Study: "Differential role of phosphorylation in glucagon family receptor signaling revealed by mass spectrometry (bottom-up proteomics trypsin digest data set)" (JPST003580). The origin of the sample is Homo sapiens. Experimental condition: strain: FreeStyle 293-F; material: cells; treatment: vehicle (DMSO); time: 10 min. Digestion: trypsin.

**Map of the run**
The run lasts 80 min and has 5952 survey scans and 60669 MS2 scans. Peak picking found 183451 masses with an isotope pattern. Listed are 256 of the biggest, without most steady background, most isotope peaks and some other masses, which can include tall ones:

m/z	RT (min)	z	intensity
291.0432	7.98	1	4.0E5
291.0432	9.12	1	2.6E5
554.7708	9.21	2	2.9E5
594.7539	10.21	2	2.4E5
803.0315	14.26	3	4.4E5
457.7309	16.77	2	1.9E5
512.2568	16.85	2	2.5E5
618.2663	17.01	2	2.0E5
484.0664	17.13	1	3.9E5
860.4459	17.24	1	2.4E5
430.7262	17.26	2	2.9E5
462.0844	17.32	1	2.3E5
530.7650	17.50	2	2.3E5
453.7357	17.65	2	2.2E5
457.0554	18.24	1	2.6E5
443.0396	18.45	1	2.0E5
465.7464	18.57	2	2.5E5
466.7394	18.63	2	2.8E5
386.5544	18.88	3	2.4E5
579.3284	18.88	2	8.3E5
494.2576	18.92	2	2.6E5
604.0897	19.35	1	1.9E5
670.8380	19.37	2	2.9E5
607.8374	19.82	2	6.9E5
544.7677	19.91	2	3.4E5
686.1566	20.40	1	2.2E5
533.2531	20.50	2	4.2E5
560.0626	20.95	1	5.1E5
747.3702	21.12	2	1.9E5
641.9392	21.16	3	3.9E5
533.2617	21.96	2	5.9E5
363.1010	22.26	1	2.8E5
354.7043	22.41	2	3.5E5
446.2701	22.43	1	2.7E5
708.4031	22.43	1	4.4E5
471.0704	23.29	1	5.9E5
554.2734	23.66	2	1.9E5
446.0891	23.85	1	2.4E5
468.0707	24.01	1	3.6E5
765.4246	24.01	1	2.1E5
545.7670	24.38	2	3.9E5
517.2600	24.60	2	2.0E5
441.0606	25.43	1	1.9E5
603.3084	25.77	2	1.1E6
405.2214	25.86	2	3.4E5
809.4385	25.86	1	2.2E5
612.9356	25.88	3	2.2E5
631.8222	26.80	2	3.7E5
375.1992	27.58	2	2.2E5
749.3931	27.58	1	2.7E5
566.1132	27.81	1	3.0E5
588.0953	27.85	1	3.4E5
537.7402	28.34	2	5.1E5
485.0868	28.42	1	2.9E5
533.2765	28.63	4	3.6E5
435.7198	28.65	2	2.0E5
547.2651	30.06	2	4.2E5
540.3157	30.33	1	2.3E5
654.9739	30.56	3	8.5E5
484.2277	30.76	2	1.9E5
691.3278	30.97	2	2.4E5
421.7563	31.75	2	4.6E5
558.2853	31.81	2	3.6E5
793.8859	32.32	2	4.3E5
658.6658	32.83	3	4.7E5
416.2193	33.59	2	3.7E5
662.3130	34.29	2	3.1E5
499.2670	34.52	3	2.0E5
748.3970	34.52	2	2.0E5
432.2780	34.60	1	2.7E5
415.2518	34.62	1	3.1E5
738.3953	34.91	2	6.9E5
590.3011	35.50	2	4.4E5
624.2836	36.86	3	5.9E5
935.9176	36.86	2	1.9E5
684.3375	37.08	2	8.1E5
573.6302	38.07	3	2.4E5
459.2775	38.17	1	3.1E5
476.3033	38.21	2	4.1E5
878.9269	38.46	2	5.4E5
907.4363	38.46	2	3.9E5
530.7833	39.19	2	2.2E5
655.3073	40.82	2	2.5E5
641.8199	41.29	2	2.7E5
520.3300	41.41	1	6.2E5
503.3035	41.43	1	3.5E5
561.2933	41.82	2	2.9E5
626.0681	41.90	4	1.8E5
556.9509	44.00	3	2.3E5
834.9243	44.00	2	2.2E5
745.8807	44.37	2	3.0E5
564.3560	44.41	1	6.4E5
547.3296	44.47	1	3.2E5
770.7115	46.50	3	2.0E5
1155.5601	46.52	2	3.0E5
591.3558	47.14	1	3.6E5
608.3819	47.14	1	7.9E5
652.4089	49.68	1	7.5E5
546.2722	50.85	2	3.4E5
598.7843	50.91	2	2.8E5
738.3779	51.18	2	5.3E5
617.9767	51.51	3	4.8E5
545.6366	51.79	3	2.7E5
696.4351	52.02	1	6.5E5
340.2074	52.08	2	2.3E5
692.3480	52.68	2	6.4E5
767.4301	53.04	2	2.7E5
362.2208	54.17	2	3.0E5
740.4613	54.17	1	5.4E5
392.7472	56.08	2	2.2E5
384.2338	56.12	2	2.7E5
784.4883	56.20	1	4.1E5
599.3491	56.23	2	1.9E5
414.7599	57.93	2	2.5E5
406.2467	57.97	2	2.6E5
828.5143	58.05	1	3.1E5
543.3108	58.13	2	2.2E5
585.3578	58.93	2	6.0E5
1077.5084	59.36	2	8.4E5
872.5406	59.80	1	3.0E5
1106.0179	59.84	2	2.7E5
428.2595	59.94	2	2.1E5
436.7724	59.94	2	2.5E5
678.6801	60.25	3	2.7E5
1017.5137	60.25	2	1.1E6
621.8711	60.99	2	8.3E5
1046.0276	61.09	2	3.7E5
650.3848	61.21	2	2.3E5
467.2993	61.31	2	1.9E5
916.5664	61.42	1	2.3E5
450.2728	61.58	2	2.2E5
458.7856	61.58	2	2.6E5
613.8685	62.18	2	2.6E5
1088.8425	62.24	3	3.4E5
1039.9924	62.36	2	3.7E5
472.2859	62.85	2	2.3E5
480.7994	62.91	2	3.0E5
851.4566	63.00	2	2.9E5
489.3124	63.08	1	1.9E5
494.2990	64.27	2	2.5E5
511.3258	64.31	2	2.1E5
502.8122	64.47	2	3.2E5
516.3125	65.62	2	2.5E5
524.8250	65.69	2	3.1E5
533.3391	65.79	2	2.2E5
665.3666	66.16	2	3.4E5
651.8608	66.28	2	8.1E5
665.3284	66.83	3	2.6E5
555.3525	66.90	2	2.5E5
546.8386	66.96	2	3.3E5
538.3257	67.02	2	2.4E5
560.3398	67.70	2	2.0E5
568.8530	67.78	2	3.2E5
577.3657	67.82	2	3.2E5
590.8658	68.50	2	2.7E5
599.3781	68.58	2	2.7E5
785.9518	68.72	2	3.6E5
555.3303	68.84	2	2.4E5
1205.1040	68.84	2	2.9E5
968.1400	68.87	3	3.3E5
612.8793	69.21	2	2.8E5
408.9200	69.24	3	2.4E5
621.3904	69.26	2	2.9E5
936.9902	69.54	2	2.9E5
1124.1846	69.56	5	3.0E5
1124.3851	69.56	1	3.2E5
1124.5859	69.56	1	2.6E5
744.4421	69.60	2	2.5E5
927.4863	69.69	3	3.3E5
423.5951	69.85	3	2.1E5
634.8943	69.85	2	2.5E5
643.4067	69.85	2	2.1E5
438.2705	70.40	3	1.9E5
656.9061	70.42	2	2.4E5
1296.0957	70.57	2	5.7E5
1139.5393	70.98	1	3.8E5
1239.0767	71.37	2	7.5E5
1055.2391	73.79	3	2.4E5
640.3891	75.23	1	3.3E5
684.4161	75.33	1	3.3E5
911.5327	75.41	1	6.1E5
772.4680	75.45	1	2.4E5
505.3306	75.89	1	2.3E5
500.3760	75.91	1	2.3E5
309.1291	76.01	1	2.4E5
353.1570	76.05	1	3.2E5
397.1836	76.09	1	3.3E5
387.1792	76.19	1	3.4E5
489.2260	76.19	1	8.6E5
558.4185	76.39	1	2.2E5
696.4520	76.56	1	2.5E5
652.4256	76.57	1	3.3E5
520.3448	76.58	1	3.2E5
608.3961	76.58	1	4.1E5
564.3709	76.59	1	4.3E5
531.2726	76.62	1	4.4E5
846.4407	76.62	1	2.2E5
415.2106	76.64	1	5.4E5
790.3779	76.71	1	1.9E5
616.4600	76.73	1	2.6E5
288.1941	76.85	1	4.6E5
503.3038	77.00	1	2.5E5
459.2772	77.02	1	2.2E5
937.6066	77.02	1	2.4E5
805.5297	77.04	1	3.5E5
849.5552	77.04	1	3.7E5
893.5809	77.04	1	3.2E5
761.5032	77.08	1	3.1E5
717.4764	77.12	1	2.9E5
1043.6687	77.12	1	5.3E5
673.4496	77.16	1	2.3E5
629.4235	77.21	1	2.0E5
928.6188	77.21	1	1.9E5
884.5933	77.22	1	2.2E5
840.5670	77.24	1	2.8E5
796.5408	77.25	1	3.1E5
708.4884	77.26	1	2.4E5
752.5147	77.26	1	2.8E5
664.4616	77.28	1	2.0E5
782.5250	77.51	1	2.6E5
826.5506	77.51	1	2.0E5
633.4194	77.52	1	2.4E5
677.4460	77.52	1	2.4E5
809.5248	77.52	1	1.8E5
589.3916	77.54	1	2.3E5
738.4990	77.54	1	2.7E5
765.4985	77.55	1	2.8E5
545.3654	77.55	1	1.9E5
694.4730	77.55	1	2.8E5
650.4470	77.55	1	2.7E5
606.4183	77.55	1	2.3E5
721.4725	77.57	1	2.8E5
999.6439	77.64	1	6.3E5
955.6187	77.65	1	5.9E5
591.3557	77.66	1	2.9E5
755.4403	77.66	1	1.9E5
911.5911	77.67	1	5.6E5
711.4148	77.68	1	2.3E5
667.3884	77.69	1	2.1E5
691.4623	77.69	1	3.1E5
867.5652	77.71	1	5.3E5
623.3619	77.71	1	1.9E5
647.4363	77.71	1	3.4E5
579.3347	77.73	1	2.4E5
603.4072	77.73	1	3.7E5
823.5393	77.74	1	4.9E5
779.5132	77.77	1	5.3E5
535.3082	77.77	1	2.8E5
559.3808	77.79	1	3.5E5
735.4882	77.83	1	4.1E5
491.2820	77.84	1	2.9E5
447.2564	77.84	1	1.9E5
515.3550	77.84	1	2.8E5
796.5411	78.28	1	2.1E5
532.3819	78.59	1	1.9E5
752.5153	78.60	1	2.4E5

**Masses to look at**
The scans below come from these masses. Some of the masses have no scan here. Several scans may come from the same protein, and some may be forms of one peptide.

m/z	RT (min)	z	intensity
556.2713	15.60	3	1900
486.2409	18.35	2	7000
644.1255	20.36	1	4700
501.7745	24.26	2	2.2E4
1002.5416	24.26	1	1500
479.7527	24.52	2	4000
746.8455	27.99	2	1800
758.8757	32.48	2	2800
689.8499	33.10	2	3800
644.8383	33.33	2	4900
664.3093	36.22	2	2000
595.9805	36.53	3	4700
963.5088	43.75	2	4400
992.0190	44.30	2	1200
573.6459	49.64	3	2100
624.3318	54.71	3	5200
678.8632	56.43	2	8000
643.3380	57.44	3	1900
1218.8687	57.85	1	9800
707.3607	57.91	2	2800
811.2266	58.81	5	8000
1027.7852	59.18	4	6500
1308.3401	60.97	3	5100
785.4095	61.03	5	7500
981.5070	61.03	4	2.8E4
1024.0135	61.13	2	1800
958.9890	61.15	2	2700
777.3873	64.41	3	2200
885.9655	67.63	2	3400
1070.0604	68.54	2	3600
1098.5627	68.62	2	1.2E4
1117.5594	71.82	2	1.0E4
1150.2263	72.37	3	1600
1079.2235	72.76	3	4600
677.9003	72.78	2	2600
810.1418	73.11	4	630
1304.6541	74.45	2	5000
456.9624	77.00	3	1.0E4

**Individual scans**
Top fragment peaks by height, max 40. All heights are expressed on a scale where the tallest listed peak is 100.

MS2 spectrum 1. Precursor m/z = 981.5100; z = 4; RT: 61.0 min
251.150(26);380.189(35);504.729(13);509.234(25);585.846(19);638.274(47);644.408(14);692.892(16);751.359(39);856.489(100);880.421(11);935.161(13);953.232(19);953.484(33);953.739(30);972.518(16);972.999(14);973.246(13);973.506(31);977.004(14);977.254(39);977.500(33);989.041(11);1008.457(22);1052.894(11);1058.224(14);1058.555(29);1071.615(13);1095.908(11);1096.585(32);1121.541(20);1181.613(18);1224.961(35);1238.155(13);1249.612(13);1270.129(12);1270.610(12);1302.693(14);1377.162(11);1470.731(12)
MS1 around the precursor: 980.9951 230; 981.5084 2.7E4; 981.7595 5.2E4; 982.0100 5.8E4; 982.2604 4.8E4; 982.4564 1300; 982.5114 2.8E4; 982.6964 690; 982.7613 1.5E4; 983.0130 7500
Suggested sequence: LHEEEIQELQAQIQEQHVQIDVDVSKPDLTAALR
Reliability: highly likely
From: Vimentin (VIM, P08670)
Peak annotations: {"644.408": "y6", "856.489": "y8", "1071.615": "y10", "585.846": "y11++", "692.892": "y13++", "989.041": "y18++", "1181.613": "y21++", "1238.155": "y22++", "972.518": "y26+++", "1058.224": "y28+++", "1095.908": "y29+++", "1224.961": "y32+++", "953.232": "y33++++", "251.150": "b2", "380.189": "b3", "509.234": "b4", "638.274": "b5", "751.359": "b6", "1008.457": "b8", "504.729": "b8++", "1121.541": "b9", "1249.612": "b10", "1270.129": "b21++", "1377.162": "b23++", "977.004": "precursor-H2O++++", "977.254": "precursor-NH3++++", "953.484": "y33++++ M+1", "953.739": "y33++++ M+2", "977.500": "precursor-NH3++++ M+1", "1058.555": "y28+++ M+1"}

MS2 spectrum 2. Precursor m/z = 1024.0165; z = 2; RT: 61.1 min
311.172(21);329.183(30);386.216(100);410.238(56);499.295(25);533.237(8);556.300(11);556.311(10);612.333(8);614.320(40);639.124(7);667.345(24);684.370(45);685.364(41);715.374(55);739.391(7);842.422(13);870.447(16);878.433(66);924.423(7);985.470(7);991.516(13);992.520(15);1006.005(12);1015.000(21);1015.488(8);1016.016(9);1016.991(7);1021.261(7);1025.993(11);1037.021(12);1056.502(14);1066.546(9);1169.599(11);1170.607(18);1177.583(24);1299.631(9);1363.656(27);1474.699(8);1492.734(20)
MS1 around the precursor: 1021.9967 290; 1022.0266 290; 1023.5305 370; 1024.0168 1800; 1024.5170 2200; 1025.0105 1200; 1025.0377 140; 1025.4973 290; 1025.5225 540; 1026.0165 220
Suggested sequence: [+57.0215]-GLTVQQWDALYTDLPNR
Reliability: more likely than not
From: Phosphoacetylglucosamine mutase (PGM3, O95394), if the peptide is right
Peak annotations: {"386.216": "y3", "499.295": "y4", "614.320": "y5", "715.374": "y6", "878.433": "y7", "991.516": "y8", "1177.583": "y10", "1363.656": "y11", "329.183": "b3", "556.311": "b5", "684.370": "b6", "870.447": "b7", "985.470": "b8", "1056.502": "b9", "1169.599": "b10", "1474.699": "y12-NH3", "311.172": "b3-H2O", "410.238": "b4-H2O", "667.345": "b6-NH3", "1015.000": "precursor-H2O++", "1015.488": "precursor-NH3++", "992.520": "y8 M+1"}

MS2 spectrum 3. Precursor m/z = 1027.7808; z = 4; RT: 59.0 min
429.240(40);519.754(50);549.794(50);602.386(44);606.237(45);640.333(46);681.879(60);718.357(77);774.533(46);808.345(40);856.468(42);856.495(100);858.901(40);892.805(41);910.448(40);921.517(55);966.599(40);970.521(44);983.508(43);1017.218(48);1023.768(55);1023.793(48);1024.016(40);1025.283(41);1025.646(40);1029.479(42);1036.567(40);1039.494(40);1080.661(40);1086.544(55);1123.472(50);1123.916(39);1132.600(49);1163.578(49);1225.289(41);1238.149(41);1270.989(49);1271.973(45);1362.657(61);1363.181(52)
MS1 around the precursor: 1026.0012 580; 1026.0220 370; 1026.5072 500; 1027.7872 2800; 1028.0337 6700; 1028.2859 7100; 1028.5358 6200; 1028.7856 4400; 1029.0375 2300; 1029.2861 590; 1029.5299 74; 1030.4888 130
Suggested sequence: none found

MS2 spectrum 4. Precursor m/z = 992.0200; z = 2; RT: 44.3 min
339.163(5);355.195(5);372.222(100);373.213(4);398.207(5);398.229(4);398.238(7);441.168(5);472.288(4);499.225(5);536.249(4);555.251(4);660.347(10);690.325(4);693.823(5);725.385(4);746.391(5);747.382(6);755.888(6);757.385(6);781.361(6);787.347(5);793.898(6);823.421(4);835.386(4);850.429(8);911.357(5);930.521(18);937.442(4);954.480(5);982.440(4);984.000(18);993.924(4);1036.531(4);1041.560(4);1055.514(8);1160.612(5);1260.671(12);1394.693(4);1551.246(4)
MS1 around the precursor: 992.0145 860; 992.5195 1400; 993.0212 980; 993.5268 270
Suggested sequence: [+57.0215]-LLNGPGDVETGTSITVPQK
Reliability: about even
From: Putative divalent cation/proton antiporter TMEM165 (TMEM165, Q9HC07), if the peptide is right
Peak annotations: {"372.222": "y3", "930.521": "y9", "1160.612": "y11", "850.429": "y17++", "398.238": "b3", "823.421": "b8", "355.195": "y3-NH3", "755.888": "y15-H2O++"}

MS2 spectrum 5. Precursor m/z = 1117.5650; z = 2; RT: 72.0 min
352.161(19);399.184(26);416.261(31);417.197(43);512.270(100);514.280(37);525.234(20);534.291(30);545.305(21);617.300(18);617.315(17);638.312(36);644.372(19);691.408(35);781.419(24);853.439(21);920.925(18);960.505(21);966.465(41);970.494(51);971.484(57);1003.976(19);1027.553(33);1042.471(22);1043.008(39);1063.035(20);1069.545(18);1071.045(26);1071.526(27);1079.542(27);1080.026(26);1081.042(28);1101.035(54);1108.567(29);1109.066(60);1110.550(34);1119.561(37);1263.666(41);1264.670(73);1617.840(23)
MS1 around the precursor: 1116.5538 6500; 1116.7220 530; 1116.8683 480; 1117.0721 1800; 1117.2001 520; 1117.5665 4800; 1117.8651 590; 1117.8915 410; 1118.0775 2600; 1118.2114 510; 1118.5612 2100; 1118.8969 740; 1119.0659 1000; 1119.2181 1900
Suggested sequence: DTVTISGPQ[+0.9840]APVFEFVEQLR
Reliability: more likely than not
From: Fatty acid synthase (FASN, P49327), if the peptide is right
Peak annotations: {"416.261": "y3", "545.305": "y4", "644.372": "y5", "1263.666": "y10", "1617.840": "y14", "417.197": "b4", "617.315": "b6", "399.184": "b4-H2O", "512.270": "b5-H2O", "1108.567": "precursor-H2O++", "1109.066": "precursor-NH3++"}

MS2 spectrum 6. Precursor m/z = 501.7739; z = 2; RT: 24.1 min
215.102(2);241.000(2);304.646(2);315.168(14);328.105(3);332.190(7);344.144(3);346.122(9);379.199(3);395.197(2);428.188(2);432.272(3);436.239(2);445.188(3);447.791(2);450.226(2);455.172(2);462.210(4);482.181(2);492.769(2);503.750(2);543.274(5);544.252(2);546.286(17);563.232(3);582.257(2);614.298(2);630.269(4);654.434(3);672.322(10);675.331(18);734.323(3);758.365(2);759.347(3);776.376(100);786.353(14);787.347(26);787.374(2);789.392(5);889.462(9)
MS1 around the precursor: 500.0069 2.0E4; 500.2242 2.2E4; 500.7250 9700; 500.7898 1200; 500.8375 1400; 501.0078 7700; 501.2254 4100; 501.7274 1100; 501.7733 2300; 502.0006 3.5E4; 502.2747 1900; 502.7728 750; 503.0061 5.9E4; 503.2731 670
Suggested sequence: LITEDVQGK
Reliability: almost certain
From: Small ribosomal subunit protein eS1 (RPS3A, P61247)
Peak annotations: {"332.190": "y3", "546.286": "y5", "675.331": "y6", "776.376": "y7", "889.462": "y8", "315.168": "y3-NH3", "758.365": "y7-H2O", "759.347": "y7-NH3", "492.769": "precursor-H2O++", "215.102": "int DV", "344.144": "int EDV", "346.122": "int TED"}

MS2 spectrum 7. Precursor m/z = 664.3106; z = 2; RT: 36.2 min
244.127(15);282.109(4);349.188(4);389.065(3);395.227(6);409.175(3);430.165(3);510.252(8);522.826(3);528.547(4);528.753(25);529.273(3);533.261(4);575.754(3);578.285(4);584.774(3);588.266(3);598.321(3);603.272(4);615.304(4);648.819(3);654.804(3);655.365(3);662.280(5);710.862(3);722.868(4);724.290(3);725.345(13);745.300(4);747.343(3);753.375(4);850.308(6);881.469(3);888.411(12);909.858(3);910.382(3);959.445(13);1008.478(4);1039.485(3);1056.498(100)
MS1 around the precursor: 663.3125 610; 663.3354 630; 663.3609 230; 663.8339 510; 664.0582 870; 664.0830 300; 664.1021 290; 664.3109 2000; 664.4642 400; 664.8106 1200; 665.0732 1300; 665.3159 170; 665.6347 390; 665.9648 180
Suggested sequence: [+57.0215]-DVPAYSQDTFK
Reliability: highly likely
From: Dolichyl-diphosphooligosaccharide--protein glycosyltransferase subunit 1 (RPN1, P04843)
Peak annotations: {"395.227": "y3", "510.252": "y4", "725.345": "y6", "888.411": "y7", "959.445": "y8", "1056.498": "y9", "528.753": "y9++", "578.285": "y10++", "603.272": "b5", "1039.485": "y9-NH3", "244.127": "a2", "662.280": "int PAYSQD"}

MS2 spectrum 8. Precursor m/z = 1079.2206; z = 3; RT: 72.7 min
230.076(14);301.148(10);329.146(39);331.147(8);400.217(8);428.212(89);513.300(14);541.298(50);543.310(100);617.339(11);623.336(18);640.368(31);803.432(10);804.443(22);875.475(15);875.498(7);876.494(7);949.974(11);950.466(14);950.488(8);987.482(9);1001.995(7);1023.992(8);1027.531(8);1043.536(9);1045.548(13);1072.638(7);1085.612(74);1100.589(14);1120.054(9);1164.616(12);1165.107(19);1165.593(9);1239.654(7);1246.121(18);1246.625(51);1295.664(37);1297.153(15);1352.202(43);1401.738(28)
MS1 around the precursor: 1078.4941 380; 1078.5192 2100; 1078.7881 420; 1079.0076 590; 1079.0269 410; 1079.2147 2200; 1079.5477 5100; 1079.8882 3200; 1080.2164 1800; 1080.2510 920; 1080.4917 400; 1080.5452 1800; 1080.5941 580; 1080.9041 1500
Suggested sequence: DNVVIVYELLEEM[+57.0215]LDNGFPLATESNILK
Reliability: less likely
Other contenders: DNVVIVYELLE[+57.0215]EMLDNGFPLATESNILK, less likely; DNVVIVYELLEE[+57.0215]MLDNGFPLATESNILK, less likely; DNVVIVYELLEEMLD[+57.0215]NGFPLATESNILK, less likely
The site of the modification is ambiguous.
From: AP-3 complex subunit mu-1 (AP3M1, Q9Y2T2), if the peptide is right
Peak annotations, taking the likeliest candidate: {"804.443": "y7", "875.475": "y8", "1085.612": "y10", "543.310": "y10++", "230.076": "b2", "329.146": "b3", "428.212": "b4", "541.298": "b5", "640.368": "b6", "803.432": "b7", "1045.548": "b9", "623.336": "b6-NH3", "1027.531": "b9-H2O", "301.148": "a3", "400.217": "a4", "513.300": "a5"}

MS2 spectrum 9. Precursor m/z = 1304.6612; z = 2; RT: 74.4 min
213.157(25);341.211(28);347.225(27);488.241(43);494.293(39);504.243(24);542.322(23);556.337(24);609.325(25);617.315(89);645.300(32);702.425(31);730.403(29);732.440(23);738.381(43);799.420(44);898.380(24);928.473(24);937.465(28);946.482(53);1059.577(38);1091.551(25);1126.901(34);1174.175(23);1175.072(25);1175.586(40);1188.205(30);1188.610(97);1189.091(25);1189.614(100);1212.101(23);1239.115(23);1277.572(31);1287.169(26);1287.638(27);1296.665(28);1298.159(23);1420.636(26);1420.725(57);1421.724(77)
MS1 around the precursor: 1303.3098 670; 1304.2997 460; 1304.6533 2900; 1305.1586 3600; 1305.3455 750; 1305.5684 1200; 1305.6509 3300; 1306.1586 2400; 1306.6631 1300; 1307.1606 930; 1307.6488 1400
Suggested sequence: IFEQVLSELEPLC[+57.0215]LAEQDFISK
Reliability: highly likely
From: Exocyst complex component 1 (EXOC1, Q9NV70)
Peak annotations: {"347.225": "y3", "494.293": "y4", "609.325": "y5", "937.465": "y8", "1420.725": "y12", "730.403": "b6", "946.482": "b8", "1059.577": "b9", "1188.610": "b10", "1239.115": "y21-H2O++", "799.420": "b7-H2O", "928.473": "b8-H2O", "504.243": "int FEQV", "1189.614": "b10 M+1", "1421.724": "y12 M+1"}

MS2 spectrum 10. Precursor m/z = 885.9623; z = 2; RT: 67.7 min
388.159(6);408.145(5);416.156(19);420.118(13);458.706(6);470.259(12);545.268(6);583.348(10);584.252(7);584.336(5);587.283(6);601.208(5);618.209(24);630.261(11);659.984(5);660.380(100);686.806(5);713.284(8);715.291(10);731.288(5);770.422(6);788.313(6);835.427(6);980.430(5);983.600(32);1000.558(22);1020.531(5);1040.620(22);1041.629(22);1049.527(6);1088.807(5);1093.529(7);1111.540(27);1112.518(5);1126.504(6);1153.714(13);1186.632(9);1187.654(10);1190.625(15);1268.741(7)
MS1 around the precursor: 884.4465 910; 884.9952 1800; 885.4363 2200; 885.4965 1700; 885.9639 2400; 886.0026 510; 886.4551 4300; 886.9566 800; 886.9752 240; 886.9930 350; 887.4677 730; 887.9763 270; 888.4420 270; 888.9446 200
Suggested sequence: TPGC[+57.0215]SDLGPLIPQFLR
Reliability: highly likely
From: Integrator complex assembly factor BRAT1 (BRAT1, Q6PJG6)
Peak annotations: {"660.380": "y5", "983.600": "y8", "1040.620": "y9", "1153.714": "y10", "1268.741": "y11", "835.427": "y15++", "416.156": "b4", "618.209": "b6", "788.313": "b8", "1111.540": "b11", "713.284": "b7-H2O", "1093.529": "b11-H2O", "420.118": "int GC[+57.0215]SD", "1041.629": "y9 M+1"}

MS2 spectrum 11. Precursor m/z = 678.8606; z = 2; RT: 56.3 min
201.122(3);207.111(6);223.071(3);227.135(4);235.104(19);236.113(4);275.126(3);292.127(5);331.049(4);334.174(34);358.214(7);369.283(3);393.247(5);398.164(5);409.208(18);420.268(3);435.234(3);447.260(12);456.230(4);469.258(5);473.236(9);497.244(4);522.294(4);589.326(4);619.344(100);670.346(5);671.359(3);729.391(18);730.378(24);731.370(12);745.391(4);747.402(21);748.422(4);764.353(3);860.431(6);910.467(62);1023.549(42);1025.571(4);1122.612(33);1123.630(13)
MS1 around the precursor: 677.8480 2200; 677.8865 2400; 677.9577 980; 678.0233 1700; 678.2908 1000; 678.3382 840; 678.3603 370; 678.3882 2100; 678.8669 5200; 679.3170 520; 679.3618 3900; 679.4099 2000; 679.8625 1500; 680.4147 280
Suggested sequence: YAVLYQPLFDK
Reliability: almost certain
From: Nucleosome assembly protein 1-like 1 (NAP1L1, P55209)
Peak annotations: {"409.208": "y3", "522.294": "y4", "619.344": "y5", "747.402": "y6", "910.467": "y7", "1023.549": "y8", "1122.612": "y9", "235.104": "b2", "334.174": "b3", "447.260": "b4", "729.391": "y6-H2O", "730.378": "y6-NH3", "207.111": "a2", "670.346": "precursor-NH3++", "292.127": "int YQ", "358.214": "int PLF", "473.236": "int PLFD"}

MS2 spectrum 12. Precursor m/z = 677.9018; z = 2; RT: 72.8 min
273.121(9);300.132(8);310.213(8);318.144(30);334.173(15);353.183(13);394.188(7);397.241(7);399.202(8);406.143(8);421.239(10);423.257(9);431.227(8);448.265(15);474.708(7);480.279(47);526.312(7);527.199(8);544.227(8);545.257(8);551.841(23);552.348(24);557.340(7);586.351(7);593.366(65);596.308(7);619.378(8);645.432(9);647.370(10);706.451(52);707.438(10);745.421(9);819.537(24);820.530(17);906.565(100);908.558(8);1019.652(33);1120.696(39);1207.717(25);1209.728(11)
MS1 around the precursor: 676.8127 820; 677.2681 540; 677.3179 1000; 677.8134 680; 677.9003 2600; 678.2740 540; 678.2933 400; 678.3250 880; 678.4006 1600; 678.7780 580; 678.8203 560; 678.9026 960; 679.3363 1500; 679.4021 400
Suggested sequence: FSTLSLLLGYLK
Reliability: almost certain
From: TELO2-interacting protein 1 homolog (TTI1, O43156)
Peak annotations: {"423.257": "y3", "480.279": "y4", "593.366": "y5", "706.451": "y6", "819.537": "y7", "906.565": "y8", "1019.652": "y9", "1120.696": "y10", "1207.717": "y11", "551.841": "y10-H2O++", "552.348": "y10-NH3++", "318.144": "b3-H2O", "431.227": "b4-H2O", "334.173": "int LGY"}

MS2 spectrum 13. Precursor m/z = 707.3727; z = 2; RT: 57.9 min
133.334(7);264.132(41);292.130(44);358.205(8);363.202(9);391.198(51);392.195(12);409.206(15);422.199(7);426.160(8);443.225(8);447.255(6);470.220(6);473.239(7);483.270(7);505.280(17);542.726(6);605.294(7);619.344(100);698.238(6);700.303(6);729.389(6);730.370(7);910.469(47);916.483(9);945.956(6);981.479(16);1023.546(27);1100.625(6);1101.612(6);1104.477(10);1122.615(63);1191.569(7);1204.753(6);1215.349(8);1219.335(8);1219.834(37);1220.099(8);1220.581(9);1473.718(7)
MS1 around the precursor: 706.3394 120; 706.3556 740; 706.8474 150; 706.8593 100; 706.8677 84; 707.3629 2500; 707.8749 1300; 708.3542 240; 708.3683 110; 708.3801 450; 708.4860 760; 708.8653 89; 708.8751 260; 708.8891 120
Against scan 11, the neutral mass is about 57.02 Da heavier. Shared peaks include scan 11's y3, y5, y7, y8 and y9. Moved by the same mass: scan 11's b2 to 292.130, b3 to 391.198.
Suggested sequence: [+57.0215]-YAVLYQPLFDK
Reliability: more likely than not
From: Nucleosome assembly protein 1-like 1 (NAP1L1, P55209), if the peptide is right
Peak annotations: {"409.206": "y3", "619.344": "y5", "910.469": "y7", "1023.546": "y8", "1122.615": "y9", "292.130": "b2", "391.198": "b3", "729.389": "y6-H2O", "730.370": "y6-NH3", "264.132": "a2", "363.202": "a3", "473.239": "int PLFD"}

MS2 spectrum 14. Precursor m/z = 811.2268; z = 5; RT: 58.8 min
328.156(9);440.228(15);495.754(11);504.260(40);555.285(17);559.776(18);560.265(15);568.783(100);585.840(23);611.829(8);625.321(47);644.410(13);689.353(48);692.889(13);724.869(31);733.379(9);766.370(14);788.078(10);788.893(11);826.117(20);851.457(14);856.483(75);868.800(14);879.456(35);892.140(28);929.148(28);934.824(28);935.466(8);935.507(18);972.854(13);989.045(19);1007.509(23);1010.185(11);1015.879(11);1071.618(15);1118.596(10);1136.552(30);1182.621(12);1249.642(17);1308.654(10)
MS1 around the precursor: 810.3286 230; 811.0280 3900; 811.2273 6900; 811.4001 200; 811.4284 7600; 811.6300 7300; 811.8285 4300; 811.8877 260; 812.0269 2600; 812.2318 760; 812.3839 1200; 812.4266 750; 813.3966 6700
Suggested sequence: KLHEEEIQELQAQIQEQHVQIDVDVSKPDLTAALR selected as M+1
Reliability: highly likely
From: Vimentin (VIM, P08670)
Peak annotations: {"644.410": "y6", "856.483": "y8", "1071.618": "y10", "585.840": "y11++", "692.889": "y13++", "989.045": "y18++", "788.078": "y21+++", "892.140": "y24+++", "934.824": "y25+++", "766.370": "b6", "879.456": "b7", "440.228": "b7++", "1007.509": "b8", "504.260": "b8++", "1136.552": "b9", "568.783": "b9++", "1249.642": "b10", "625.321": "b10++", "689.353": "b11++", "724.869": "b12++", "788.893": "b13++", "495.754": "b8-NH3++", "559.776": "b9-H2O++", "560.265": "b9-NH3++", "851.457": "a7"}

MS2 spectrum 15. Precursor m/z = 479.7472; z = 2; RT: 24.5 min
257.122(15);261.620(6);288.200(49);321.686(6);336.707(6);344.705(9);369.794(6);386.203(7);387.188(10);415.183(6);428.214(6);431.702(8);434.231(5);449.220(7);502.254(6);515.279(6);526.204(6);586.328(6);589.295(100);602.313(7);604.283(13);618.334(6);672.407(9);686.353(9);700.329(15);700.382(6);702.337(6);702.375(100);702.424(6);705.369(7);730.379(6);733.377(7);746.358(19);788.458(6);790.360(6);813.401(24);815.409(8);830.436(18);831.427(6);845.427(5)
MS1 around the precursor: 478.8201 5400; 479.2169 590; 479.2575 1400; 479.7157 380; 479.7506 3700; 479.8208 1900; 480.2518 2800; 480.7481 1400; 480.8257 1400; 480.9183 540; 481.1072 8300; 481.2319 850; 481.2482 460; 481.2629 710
Suggested sequence: [+57.0215]-AQLGEDIR
Reliability: highly likely
From: Protein TFG (TFG, Q92734)
Peak annotations: {"288.200": "y2", "589.295": "y5", "702.375": "y6", "830.436": "y7", "257.122": "b2", "386.203": "y3-NH3", "813.401": "y7-NH3", "415.183": "int LGED", "428.214": "int QLGE"}

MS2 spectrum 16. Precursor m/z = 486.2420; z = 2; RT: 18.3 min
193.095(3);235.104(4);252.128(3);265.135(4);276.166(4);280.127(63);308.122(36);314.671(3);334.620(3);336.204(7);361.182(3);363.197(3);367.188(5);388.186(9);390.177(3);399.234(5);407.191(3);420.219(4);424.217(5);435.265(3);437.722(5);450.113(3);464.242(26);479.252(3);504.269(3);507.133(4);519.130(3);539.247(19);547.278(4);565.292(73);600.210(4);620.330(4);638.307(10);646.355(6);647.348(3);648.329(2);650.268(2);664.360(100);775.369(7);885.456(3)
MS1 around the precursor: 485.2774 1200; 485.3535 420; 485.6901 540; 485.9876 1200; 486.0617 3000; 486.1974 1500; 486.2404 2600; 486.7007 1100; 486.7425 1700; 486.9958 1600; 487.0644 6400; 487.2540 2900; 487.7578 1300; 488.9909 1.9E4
Suggested sequence: [+57.0215]-SYVTTSTR
Reliability: about even
From: Vimentin (VIM, P08670), if the peptide is right
Peak annotations: {"276.166": "y2", "363.197": "y3", "464.242": "y4", "565.292": "y5", "664.360": "y6", "308.122": "b2", "407.191": "b3", "547.278": "y5-H2O", "646.355": "y6-H2O", "280.127": "a2"}

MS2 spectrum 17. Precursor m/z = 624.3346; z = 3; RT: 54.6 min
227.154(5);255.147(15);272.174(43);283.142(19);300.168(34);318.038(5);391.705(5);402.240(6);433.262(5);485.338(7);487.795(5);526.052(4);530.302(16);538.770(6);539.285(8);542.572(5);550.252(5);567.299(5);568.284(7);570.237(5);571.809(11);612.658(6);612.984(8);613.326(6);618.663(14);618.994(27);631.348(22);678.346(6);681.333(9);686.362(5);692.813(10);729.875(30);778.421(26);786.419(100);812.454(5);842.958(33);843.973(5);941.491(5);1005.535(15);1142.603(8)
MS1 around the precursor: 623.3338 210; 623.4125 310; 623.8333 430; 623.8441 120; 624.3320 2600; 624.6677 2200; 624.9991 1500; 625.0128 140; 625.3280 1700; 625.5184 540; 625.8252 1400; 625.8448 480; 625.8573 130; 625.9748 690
Suggested sequence: WILSQTHNIFTQAGVR
Reliability: almost certain
From: Zinc transporter 7 (SLC30A7, Q8NEW0)
Peak annotations: {"402.240": "y4", "530.302": "y5", "631.348": "y6", "778.421": "y7", "1005.535": "y9", "1142.603": "y10", "571.809": "y10++", "686.362": "y12++", "729.875": "y13++", "786.419": "y14++", "842.958": "y15++", "300.168": "b2", "613.326": "y11-H2O++", "538.770": "b9-NH3++", "272.174": "a2", "618.663": "precursor-NH3+++", "618.994": "precursor-NH3+++ M+1"}

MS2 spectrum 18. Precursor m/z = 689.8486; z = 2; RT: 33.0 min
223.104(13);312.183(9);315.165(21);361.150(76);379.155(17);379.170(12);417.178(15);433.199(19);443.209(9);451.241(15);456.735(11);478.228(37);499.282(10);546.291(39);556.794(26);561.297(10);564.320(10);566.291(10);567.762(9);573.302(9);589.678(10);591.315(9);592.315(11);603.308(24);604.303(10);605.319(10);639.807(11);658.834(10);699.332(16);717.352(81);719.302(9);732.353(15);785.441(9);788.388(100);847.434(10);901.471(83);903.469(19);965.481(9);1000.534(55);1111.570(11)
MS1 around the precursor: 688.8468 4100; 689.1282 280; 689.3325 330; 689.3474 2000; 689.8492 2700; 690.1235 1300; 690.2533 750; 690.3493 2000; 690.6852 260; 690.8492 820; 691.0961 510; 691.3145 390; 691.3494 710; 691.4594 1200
Suggested sequence: no peptide assigned

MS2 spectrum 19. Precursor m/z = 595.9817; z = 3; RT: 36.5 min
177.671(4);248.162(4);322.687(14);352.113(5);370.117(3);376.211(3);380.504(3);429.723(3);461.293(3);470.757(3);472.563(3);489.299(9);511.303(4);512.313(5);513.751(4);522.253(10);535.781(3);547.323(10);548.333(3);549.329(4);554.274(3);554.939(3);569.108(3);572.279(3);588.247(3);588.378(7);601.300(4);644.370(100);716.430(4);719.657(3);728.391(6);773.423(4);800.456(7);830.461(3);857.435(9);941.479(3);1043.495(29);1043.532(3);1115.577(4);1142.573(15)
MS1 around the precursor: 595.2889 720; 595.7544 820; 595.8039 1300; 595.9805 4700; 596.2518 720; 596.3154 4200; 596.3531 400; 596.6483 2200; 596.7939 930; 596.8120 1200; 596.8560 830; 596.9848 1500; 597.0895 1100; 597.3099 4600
Suggested sequence: IRLESEEEGVPSTAIR
Reliability: highly likely
From: Cyclin-dependent kinase 1 (CDK1, P06493)
Peak annotations: {"547.323": "y5", "644.370": "y6", "322.687": "y6++", "800.456": "y8", "512.313": "b4", "728.391": "b6", "857.435": "b7", "1043.495": "b9", "522.253": "b9++", "1142.573": "b10"}

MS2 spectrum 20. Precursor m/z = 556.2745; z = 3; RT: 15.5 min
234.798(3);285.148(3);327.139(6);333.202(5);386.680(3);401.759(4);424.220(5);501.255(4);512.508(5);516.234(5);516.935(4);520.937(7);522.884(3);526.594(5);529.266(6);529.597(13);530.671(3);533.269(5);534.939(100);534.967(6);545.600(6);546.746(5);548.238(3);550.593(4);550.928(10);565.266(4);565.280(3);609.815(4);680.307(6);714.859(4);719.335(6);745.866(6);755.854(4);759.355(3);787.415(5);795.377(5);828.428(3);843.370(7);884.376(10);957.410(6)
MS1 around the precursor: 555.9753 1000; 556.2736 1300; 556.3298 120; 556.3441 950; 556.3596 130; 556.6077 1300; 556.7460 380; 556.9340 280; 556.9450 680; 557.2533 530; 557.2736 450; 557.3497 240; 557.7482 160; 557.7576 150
Suggested sequence: RM[+15.9949]FGGPGTASRPSSSR
Reliability: highly likely
From: Vimentin (VIM, P08670)
Peak annotations: {"533.269": "y5", "424.220": "y8++", "755.854": "y15++", "565.266": "b5", "719.335": "b7", "516.234": "y5-NH3", "501.255": "b5-CH4SO", "548.238": "b5-NH3", "534.939": "precursor-CH4SO+++", "550.593": "precursor-NH3+++"}

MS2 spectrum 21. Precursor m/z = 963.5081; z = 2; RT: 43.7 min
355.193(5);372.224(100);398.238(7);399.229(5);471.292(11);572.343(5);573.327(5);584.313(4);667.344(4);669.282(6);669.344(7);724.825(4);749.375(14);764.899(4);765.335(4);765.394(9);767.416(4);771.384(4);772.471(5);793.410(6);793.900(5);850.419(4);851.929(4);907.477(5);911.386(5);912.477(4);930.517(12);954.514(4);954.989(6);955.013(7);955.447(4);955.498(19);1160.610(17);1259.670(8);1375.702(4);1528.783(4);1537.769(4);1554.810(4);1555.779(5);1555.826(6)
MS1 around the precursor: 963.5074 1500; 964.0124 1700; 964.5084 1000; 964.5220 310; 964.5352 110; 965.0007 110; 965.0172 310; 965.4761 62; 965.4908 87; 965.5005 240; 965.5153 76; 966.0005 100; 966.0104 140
Suggested sequence: LLNGPGDVETGTSITVPQK
Reliability: almost certain
From: Putative divalent cation/proton antiporter TMEM165 (TMEM165, Q9HC07)
Peak annotations: {"372.224": "y3", "471.292": "y4", "572.343": "y5", "772.471": "y7", "930.517": "y9", "1160.610": "y11", "1259.670": "y12", "1528.783": "y15", "764.899": "y15++", "793.410": "y16++", "850.419": "y17++", "398.238": "b4", "667.344": "b7", "1554.810": "b16", "355.193": "y3-NH3", "749.375": "b8-NH3", "1537.769": "b16-NH3", "954.514": "precursor-H2O++", "954.989": "precursor-NH3++", "955.013": "precursor-H2O++ M+1", "1555.826": "b16 M+1"}

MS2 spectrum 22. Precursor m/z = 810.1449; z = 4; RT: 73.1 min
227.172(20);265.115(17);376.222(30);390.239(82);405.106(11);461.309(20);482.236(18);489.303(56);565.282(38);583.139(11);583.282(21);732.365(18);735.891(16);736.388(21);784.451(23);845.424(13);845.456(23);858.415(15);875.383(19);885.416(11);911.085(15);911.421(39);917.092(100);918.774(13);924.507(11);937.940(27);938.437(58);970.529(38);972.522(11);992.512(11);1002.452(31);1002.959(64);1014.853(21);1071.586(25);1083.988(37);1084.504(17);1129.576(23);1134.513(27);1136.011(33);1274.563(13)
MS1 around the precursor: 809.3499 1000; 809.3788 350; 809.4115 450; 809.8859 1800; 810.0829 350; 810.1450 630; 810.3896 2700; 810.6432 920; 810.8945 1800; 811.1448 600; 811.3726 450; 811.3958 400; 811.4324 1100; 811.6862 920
Suggested sequence: LLYVPPTWTYEC[+57.0215]DEDLIHFLYDHLGK
Reliability: almost certain
From: E3 ubiquitin-protein ligase HECTD3 (HECTD3, Q5T447)
Peak annotations: {"732.365": "y6", "845.456": "y7", "992.512": "y8", "1129.576": "y9", "565.282": "y9++", "735.891": "y12++", "937.940": "y15++", "1002.452": "y16++", "1083.988": "y17++", "1134.513": "y18++", "917.092": "y22+++", "227.172": "b2", "390.239": "b3", "489.303": "b4", "784.451": "b7", "970.529": "b8", "1071.586": "b9", "461.309": "a4", "265.115": "int TY", "376.222": "int LYV", "405.106": "int EC[+57.0215]D", "482.236": "int PPTW", "583.282": "int PPTWT", "736.388": "y12++ M+1", "938.437": "y15++ M+1", "1002.959": "y16++ M+1"}

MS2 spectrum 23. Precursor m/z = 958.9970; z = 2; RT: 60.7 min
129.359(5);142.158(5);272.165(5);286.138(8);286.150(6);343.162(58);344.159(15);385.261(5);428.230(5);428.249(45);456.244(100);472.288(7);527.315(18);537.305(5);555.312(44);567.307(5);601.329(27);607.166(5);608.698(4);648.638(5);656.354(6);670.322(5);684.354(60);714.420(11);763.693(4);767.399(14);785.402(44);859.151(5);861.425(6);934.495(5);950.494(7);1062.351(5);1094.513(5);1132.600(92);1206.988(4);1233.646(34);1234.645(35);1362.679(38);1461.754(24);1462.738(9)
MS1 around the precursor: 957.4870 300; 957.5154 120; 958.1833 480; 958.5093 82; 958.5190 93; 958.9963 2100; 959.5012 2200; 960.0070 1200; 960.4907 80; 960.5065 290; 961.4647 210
Suggested sequence: [+57.0215]-LDGLVETPTGYIESLPR
Reliability: more likely than not
From: Nucleosome assembly protein 1-like 1 (NAP1L1, P55209), if the peptide is right
Peak annotations: {"385.261": "y3", "472.288": "y4", "601.329": "y5", "714.420": "y6", "934.495": "y8", "1132.600": "y10", "1233.646": "y11", "1362.679": "y12", "1461.754": "y13", "286.138": "b2", "343.162": "b3", "456.244": "b4", "555.312": "b5", "684.354": "b6", "785.402": "b7", "537.305": "b5-H2O", "767.399": "b7-H2O", "428.249": "a4", "527.315": "a5", "950.494": "precursor-NH3++", "1234.645": "y11 M+1"}

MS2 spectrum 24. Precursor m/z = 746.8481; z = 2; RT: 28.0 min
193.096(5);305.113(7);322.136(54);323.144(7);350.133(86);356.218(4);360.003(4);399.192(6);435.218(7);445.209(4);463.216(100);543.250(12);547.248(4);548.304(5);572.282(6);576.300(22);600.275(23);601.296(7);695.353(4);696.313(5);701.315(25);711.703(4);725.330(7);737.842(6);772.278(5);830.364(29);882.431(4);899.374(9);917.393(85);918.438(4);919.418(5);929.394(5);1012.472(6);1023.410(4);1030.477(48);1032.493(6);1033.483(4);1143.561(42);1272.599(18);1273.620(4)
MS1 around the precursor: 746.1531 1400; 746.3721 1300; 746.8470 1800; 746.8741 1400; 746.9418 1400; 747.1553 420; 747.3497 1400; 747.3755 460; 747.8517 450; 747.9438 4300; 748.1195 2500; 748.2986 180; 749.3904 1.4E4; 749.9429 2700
Suggested sequence: [+57.0215]-YELISETGGSHDK
Reliability: highly likely
From: Interleukin enhancer-binding factor 3 (ILF3, Q12906) (or a close relative)
Peak annotations: {"399.192": "y3", "543.250": "y5", "600.275": "y6", "701.315": "y7", "830.364": "y8", "917.393": "y9", "1030.477": "y10", "1143.561": "y11", "572.282": "y11++", "1272.599": "y12", "350.133": "b2", "463.216": "b3", "576.300": "b4", "899.374": "y9-H2O", "1012.472": "y10-H2O", "445.209": "b3-H2O", "193.096": "a1", "322.136": "a2", "435.218": "a3", "548.304": "a4", "737.842": "precursor-H2O++", "356.218": "int ELI"}

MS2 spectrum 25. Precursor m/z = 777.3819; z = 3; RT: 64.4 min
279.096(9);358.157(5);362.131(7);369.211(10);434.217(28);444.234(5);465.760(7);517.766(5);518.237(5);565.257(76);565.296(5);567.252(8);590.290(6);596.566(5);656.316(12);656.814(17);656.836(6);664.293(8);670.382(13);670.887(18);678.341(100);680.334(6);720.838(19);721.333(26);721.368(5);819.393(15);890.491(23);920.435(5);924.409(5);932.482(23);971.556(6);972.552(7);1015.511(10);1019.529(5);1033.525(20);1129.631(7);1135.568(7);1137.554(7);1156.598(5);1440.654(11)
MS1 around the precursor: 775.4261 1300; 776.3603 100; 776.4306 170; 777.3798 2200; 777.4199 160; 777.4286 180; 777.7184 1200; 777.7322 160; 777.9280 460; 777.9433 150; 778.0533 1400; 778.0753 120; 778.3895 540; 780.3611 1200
Suggested sequence: IPIHNEDITYDELVLMMQR
Reliability: highly likely
From: Protein TFG (TFG, Q92734)
Peak annotations: {"434.217": "y3", "565.257": "y4", "678.341": "y5", "890.491": "y7", "1019.529": "y8", "819.393": "b7", "932.482": "b8", "1033.525": "b9", "656.316": "b11++", "1440.654": "b12", "720.838": "b12++", "1015.511": "b9-H2O", "590.290": "b10-NH3++", "279.096": "int YD", "358.157": "int EDI", "656.814": "b11++ M+1", "721.333": "b12++ M+1"}

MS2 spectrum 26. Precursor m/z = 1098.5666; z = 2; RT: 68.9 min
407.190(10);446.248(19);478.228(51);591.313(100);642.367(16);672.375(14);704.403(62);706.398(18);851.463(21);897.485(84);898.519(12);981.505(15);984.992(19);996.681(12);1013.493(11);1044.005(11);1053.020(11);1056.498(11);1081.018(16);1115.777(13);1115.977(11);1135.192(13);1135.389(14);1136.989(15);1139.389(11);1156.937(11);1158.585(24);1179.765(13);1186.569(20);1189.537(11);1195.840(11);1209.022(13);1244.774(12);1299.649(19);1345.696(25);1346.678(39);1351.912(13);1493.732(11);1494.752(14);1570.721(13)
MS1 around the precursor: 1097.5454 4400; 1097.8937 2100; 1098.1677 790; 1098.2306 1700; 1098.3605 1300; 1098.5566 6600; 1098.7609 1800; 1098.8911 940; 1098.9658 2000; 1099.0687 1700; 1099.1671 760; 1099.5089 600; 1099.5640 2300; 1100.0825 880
Suggested sequence: [+57.0215]-VSYALLFGDYLPQNIQAAR
Reliability: about even
From: Protein sel-1 homolog 1 (SEL1L, Q9UBV2), if the peptide is right
Peak annotations: {"672.375": "y6", "897.485": "y8", "1345.696": "y12", "407.190": "b3", "478.228": "b4", "591.313": "b5", "704.403": "b6", "851.463": "b7", "1186.569": "b10", "1299.649": "b11", "1158.585": "a10"}

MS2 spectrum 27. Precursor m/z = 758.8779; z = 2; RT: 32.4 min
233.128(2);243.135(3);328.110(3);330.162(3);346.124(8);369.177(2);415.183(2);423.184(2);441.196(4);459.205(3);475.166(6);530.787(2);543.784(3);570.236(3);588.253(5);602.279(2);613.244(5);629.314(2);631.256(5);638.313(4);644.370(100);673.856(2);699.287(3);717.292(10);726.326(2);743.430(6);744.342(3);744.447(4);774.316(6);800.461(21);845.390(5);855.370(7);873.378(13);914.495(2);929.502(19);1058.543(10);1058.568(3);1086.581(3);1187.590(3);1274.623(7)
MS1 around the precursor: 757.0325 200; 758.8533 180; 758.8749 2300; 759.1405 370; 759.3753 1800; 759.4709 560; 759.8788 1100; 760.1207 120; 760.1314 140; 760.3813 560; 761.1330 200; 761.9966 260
Relative to scan 19, the neutral mass is about 269.18 Da lighter. Recurring here: that scan's y6 and y8. Moved by the same mass: scan 19's b4 to 243.135 (b2 here), b6 to 459.205 (b4 here), b7 to 588.253 (b5 here), b9 to 774.316 (b7 here), b10 to 873.378 (b8 here).
Suggested sequence: LESEEEGVPSTAIR
Reliability: almost certain
From: Cyclin-dependent kinase 1 (CDK1, P06493)
Peak annotations: {"644.370": "y6", "743.430": "y7", "800.461": "y8", "929.502": "y9", "1058.543": "y10", "1187.590": "y11", "1274.623": "y12", "243.135": "b2", "330.162": "b3", "459.205": "b4", "588.253": "b5", "717.292": "b6", "774.316": "b7", "873.378": "b8", "441.196": "b4-H2O", "570.236": "b5-H2O", "699.287": "b6-H2O", "855.370": "b8-H2O", "845.390": "a8", "328.110": "int ESE-H2O", "346.124": "int ESE", "415.183": "int EEGV", "475.166": "int ESEE"}

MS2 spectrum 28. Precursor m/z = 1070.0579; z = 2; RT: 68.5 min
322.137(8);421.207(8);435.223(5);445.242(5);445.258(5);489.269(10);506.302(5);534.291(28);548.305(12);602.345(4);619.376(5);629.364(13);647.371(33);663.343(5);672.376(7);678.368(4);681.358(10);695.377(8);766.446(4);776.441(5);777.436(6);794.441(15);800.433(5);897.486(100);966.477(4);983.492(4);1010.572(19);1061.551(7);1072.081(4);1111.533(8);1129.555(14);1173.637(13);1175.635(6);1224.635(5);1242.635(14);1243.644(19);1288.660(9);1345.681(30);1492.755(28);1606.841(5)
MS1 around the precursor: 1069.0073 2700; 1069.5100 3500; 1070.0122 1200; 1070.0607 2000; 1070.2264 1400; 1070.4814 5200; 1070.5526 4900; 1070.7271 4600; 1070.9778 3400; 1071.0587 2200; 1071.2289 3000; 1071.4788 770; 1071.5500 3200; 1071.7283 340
Suggested sequence: VSYALLFGDYLPQNIQAAR
Reliability: almost certain
From: Protein sel-1 homolog 1 (SEL1L, Q9UBV2)
Peak annotations: {"672.376": "y6", "800.433": "y7", "897.486": "y8", "1010.572": "y9", "1173.637": "y10", "1288.660": "y11", "1345.681": "y12", "1492.755": "y13", "421.207": "b4", "534.291": "b5", "647.371": "b6", "794.441": "b7", "1129.555": "b10", "1242.635": "b11", "629.364": "b6-H2O", "1111.533": "b10-H2O", "1224.635": "b11-H2O", "619.376": "a6", "766.446": "a7", "1061.551": "precursor-NH3++", "322.137": "int SYA", "435.223": "int SYAL", "1243.644": "b11 M+1"}

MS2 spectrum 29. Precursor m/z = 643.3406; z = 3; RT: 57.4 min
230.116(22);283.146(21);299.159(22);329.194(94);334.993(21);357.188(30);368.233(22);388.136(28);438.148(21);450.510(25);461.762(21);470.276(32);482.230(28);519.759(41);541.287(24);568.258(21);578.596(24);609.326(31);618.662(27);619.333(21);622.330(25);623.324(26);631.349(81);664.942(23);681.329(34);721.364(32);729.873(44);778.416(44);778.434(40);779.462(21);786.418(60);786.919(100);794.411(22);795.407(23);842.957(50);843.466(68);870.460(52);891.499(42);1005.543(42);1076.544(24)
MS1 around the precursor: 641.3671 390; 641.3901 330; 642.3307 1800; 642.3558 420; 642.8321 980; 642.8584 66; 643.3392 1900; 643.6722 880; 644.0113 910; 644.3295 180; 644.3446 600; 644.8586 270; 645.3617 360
Compared with scan 17, the neutral mass is about 57.02 Da heavier. Recurring here: that scan's y6, y7, y9, y13++ and y15++. Moved by the same mass: that scan's b2 to 357.188.
Suggested sequence: [+57.0215]-WILSQTHNIFTQAGVR
Reliability: highly likely
From: Zinc transporter 7 (SLC30A7, Q8NEW0)
Peak annotations: {"631.349": "y6", "778.416": "y7", "891.499": "y8", "1005.543": "y9", "622.330": "y11++", "729.873": "y13++", "842.957": "y15++", "357.188": "b2", "470.276": "b3", "786.418": "b6", "721.364": "y13-NH3++", "329.194": "a2", "843.466": "y15++ M+1"}

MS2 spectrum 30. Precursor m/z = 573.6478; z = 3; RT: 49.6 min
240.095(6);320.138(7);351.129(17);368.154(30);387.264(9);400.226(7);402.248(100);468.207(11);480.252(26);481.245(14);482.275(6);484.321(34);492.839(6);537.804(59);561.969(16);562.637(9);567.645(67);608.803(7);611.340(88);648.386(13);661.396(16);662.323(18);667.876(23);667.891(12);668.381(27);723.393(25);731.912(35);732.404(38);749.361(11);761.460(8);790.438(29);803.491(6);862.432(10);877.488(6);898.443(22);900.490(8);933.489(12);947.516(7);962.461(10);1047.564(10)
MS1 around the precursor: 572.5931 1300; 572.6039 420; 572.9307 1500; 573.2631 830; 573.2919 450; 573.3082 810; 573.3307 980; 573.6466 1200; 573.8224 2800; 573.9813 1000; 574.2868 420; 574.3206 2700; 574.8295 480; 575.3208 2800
Suggested sequence: QQQLFGVDYRPVLR
Reliability: almost certain
From: E3 ubiquitin-protein ligase HECTD3 (HECTD3, Q5T447)
Peak annotations: {"387.264": "y3", "484.321": "y4", "803.491": "y6", "402.248": "y6++", "537.804": "y9++", "611.340": "y10++", "667.876": "y11++", "731.912": "y12++", "900.490": "y7-H2O", "723.393": "y12-NH3++", "240.095": "b2-NH3", "368.154": "b3-NH3", "480.252": "b4-H2O", "481.245": "b4-NH3", "898.443": "b8-H2O", "567.645": "precursor-H2O+++", "668.381": "y11++ M+1"}

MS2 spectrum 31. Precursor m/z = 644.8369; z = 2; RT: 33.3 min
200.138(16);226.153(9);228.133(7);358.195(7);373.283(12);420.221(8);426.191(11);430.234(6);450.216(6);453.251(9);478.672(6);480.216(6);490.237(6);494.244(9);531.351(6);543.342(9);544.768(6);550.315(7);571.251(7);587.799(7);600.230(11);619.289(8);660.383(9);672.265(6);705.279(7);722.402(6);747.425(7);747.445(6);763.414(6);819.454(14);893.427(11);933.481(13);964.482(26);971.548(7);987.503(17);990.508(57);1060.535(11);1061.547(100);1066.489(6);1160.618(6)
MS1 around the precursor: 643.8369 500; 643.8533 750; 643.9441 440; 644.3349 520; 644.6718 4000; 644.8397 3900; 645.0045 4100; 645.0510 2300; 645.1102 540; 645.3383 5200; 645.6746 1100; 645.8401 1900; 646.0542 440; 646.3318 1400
Suggested sequence: [+57.0215]-AVAGDASESALLK
Reliability: highly likely
From: Sodium/potassium-transporting ATPase subunit alpha-1 (ATP1A1, P05023)
Peak annotations: {"373.283": "y3", "531.351": "y5", "660.383": "y6", "747.425": "y7", "933.481": "y9", "990.508": "y10", "1061.547": "y11", "1160.618": "y12", "228.133": "b2", "200.138": "a2"}

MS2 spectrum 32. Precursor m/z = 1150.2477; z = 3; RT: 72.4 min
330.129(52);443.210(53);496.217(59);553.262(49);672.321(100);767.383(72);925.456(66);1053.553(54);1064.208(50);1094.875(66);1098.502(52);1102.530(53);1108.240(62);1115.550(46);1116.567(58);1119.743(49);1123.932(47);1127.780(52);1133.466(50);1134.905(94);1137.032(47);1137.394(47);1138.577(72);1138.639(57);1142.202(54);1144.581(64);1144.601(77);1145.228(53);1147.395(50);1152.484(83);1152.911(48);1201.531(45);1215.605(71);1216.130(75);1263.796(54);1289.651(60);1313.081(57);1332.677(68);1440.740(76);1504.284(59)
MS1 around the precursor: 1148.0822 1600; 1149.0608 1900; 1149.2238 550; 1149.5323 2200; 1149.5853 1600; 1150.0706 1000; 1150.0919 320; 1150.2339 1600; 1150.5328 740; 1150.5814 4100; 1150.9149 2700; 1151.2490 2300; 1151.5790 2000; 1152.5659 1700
Suggested sequence: EEAIQTLSFLC[+57.0215]DLIESNHPVVIGPNNSNLPK
Reliability: about even
From: Ran-binding protein 6 (RANBP6, O60518), if the peptide is right
Peak annotations: {"1053.553": "y10", "1215.605": "y22++", "1332.677": "y24++", "330.129": "b3", "443.210": "b4", "672.321": "b6", "553.262": "b5-H2O", "767.383": "b7-H2O", "1115.550": "b10-NH3", "1144.581": "precursor-NH3+++"}

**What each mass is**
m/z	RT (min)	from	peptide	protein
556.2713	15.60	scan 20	RM[+15.9949]FGGPGTASRPSSSR	VIM
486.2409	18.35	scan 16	[+57.0215]-SYVTTSTR (uncertain)	VIM, if the peptide is right
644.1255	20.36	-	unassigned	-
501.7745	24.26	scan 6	LITEDVQGK	RPS3A
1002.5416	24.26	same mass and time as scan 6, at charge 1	LITEDVQGK	RPS3A
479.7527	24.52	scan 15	[+57.0215]-AQLGEDIR	TFG
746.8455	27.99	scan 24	[+57.0215]-YELISETGGSHDK	ILF3 (or a close relative)
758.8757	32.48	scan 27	LESEEEGVPSTAIR	CDK1
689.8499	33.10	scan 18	unassigned	-
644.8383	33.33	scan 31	[+57.0215]-AVAGDASESALLK	ATP1A1
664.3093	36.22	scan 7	[+57.0215]-DVPAYSQDTFK	RPN1
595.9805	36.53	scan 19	IRLESEEEGVPSTAIR	CDK1
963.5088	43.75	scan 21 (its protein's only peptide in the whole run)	LLNGPGDVETGTSITVPQK	TMEM165 (rests on one peptide)
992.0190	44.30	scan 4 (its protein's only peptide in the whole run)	[+57.0215]-LLNGPGDVETGTSITVPQK (only a guess)	TMEM165, if the peptide is right (rests on one peptide)
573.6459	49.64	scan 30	QQQLFGVDYRPVLR	HECTD3
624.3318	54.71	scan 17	WILSQTHNIFTQAGVR	SLC30A7
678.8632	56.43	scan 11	YAVLYQPLFDK	NAP1L1
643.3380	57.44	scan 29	[+57.0215]-WILSQTHNIFTQAGVR	SLC30A7
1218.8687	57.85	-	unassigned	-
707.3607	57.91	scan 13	[+57.0215]-YAVLYQPLFDK (uncertain)	NAP1L1, if the peptide is right
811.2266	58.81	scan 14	KLHEEEIQELQAQIQEQHVQIDVDVSKPDLTAALR selected as M+1	VIM
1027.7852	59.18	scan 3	unassigned	-
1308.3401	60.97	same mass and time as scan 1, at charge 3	LHEEEIQELQAQIQEQHVQIDVDVSKPDLTAALR	VIM
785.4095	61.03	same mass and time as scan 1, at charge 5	LHEEEIQELQAQIQEQHVQIDVDVSKPDLTAALR	VIM
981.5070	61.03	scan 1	LHEEEIQELQAQIQEQHVQIDVDVSKPDLTAALR	VIM
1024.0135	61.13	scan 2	[+57.0215]-GLTVQQWDALYTDLPNR (uncertain)	PGM3, if the peptide is right
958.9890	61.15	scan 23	[+57.0215]-LDGLVETPTGYIESLPR (uncertain)	NAP1L1, if the peptide is right
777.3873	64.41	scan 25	IPIHNEDITYDELVLMMQR	TFG
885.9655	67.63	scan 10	TPGC[+57.0215]SDLGPLIPQFLR	BRAT1
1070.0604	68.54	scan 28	VSYALLFGDYLPQNIQAAR	SEL1L
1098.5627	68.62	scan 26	[+57.0215]-VSYALLFGDYLPQNIQAAR (only a guess)	SEL1L, if the peptide is right
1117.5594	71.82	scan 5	DTVTISGPQ[+0.9840]APVFEFVEQLR (uncertain)	FASN, if the peptide is right
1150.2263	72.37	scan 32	EEAIQTLSFLC[+57.0215]DLIESNHPVVIGPNNSNLPK (uncertain)	RANBP6, if the peptide is right
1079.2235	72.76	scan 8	DNVVIVYELLEEM[+57.0215]LDNGFPLATESNILK (only a guess)	AP3M1, if the peptide is right
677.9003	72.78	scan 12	FSTLSLLLGYLK	TTI1
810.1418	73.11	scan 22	LLYVPPTWTYEC[+57.0215]DEDLIHFLYDHLGK	HECTD3
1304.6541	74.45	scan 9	IFEQVLSELEPLC[+57.0215]LAEQDFISK	EXOC1
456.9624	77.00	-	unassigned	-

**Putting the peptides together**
- Scans 1, 14 and 20: 3 peptides of Vimentin (VIM, P08670). These scans cover residues 13-28 and 236-270 of its 466 residues. Scan 16 may belong here too.
- Scans 15 and 25: 2 peptides of Protein TFG (TFG, Q92734). These scans cover residues 15-22 and 24-42 of its 400 residues.
- Scans 19 and 27: 2 peptides of Cyclin-dependent kinase 1 (CDK1, P06493). These scans cover residues 35-50 of its 297 residues.
- Scans 22 and 30: 2 peptides of E3 ubiquitin-protein ligase HECTD3 (HECTD3, Q5T447). These scans cover residues 164-177 and 207-232 of its 861 residues.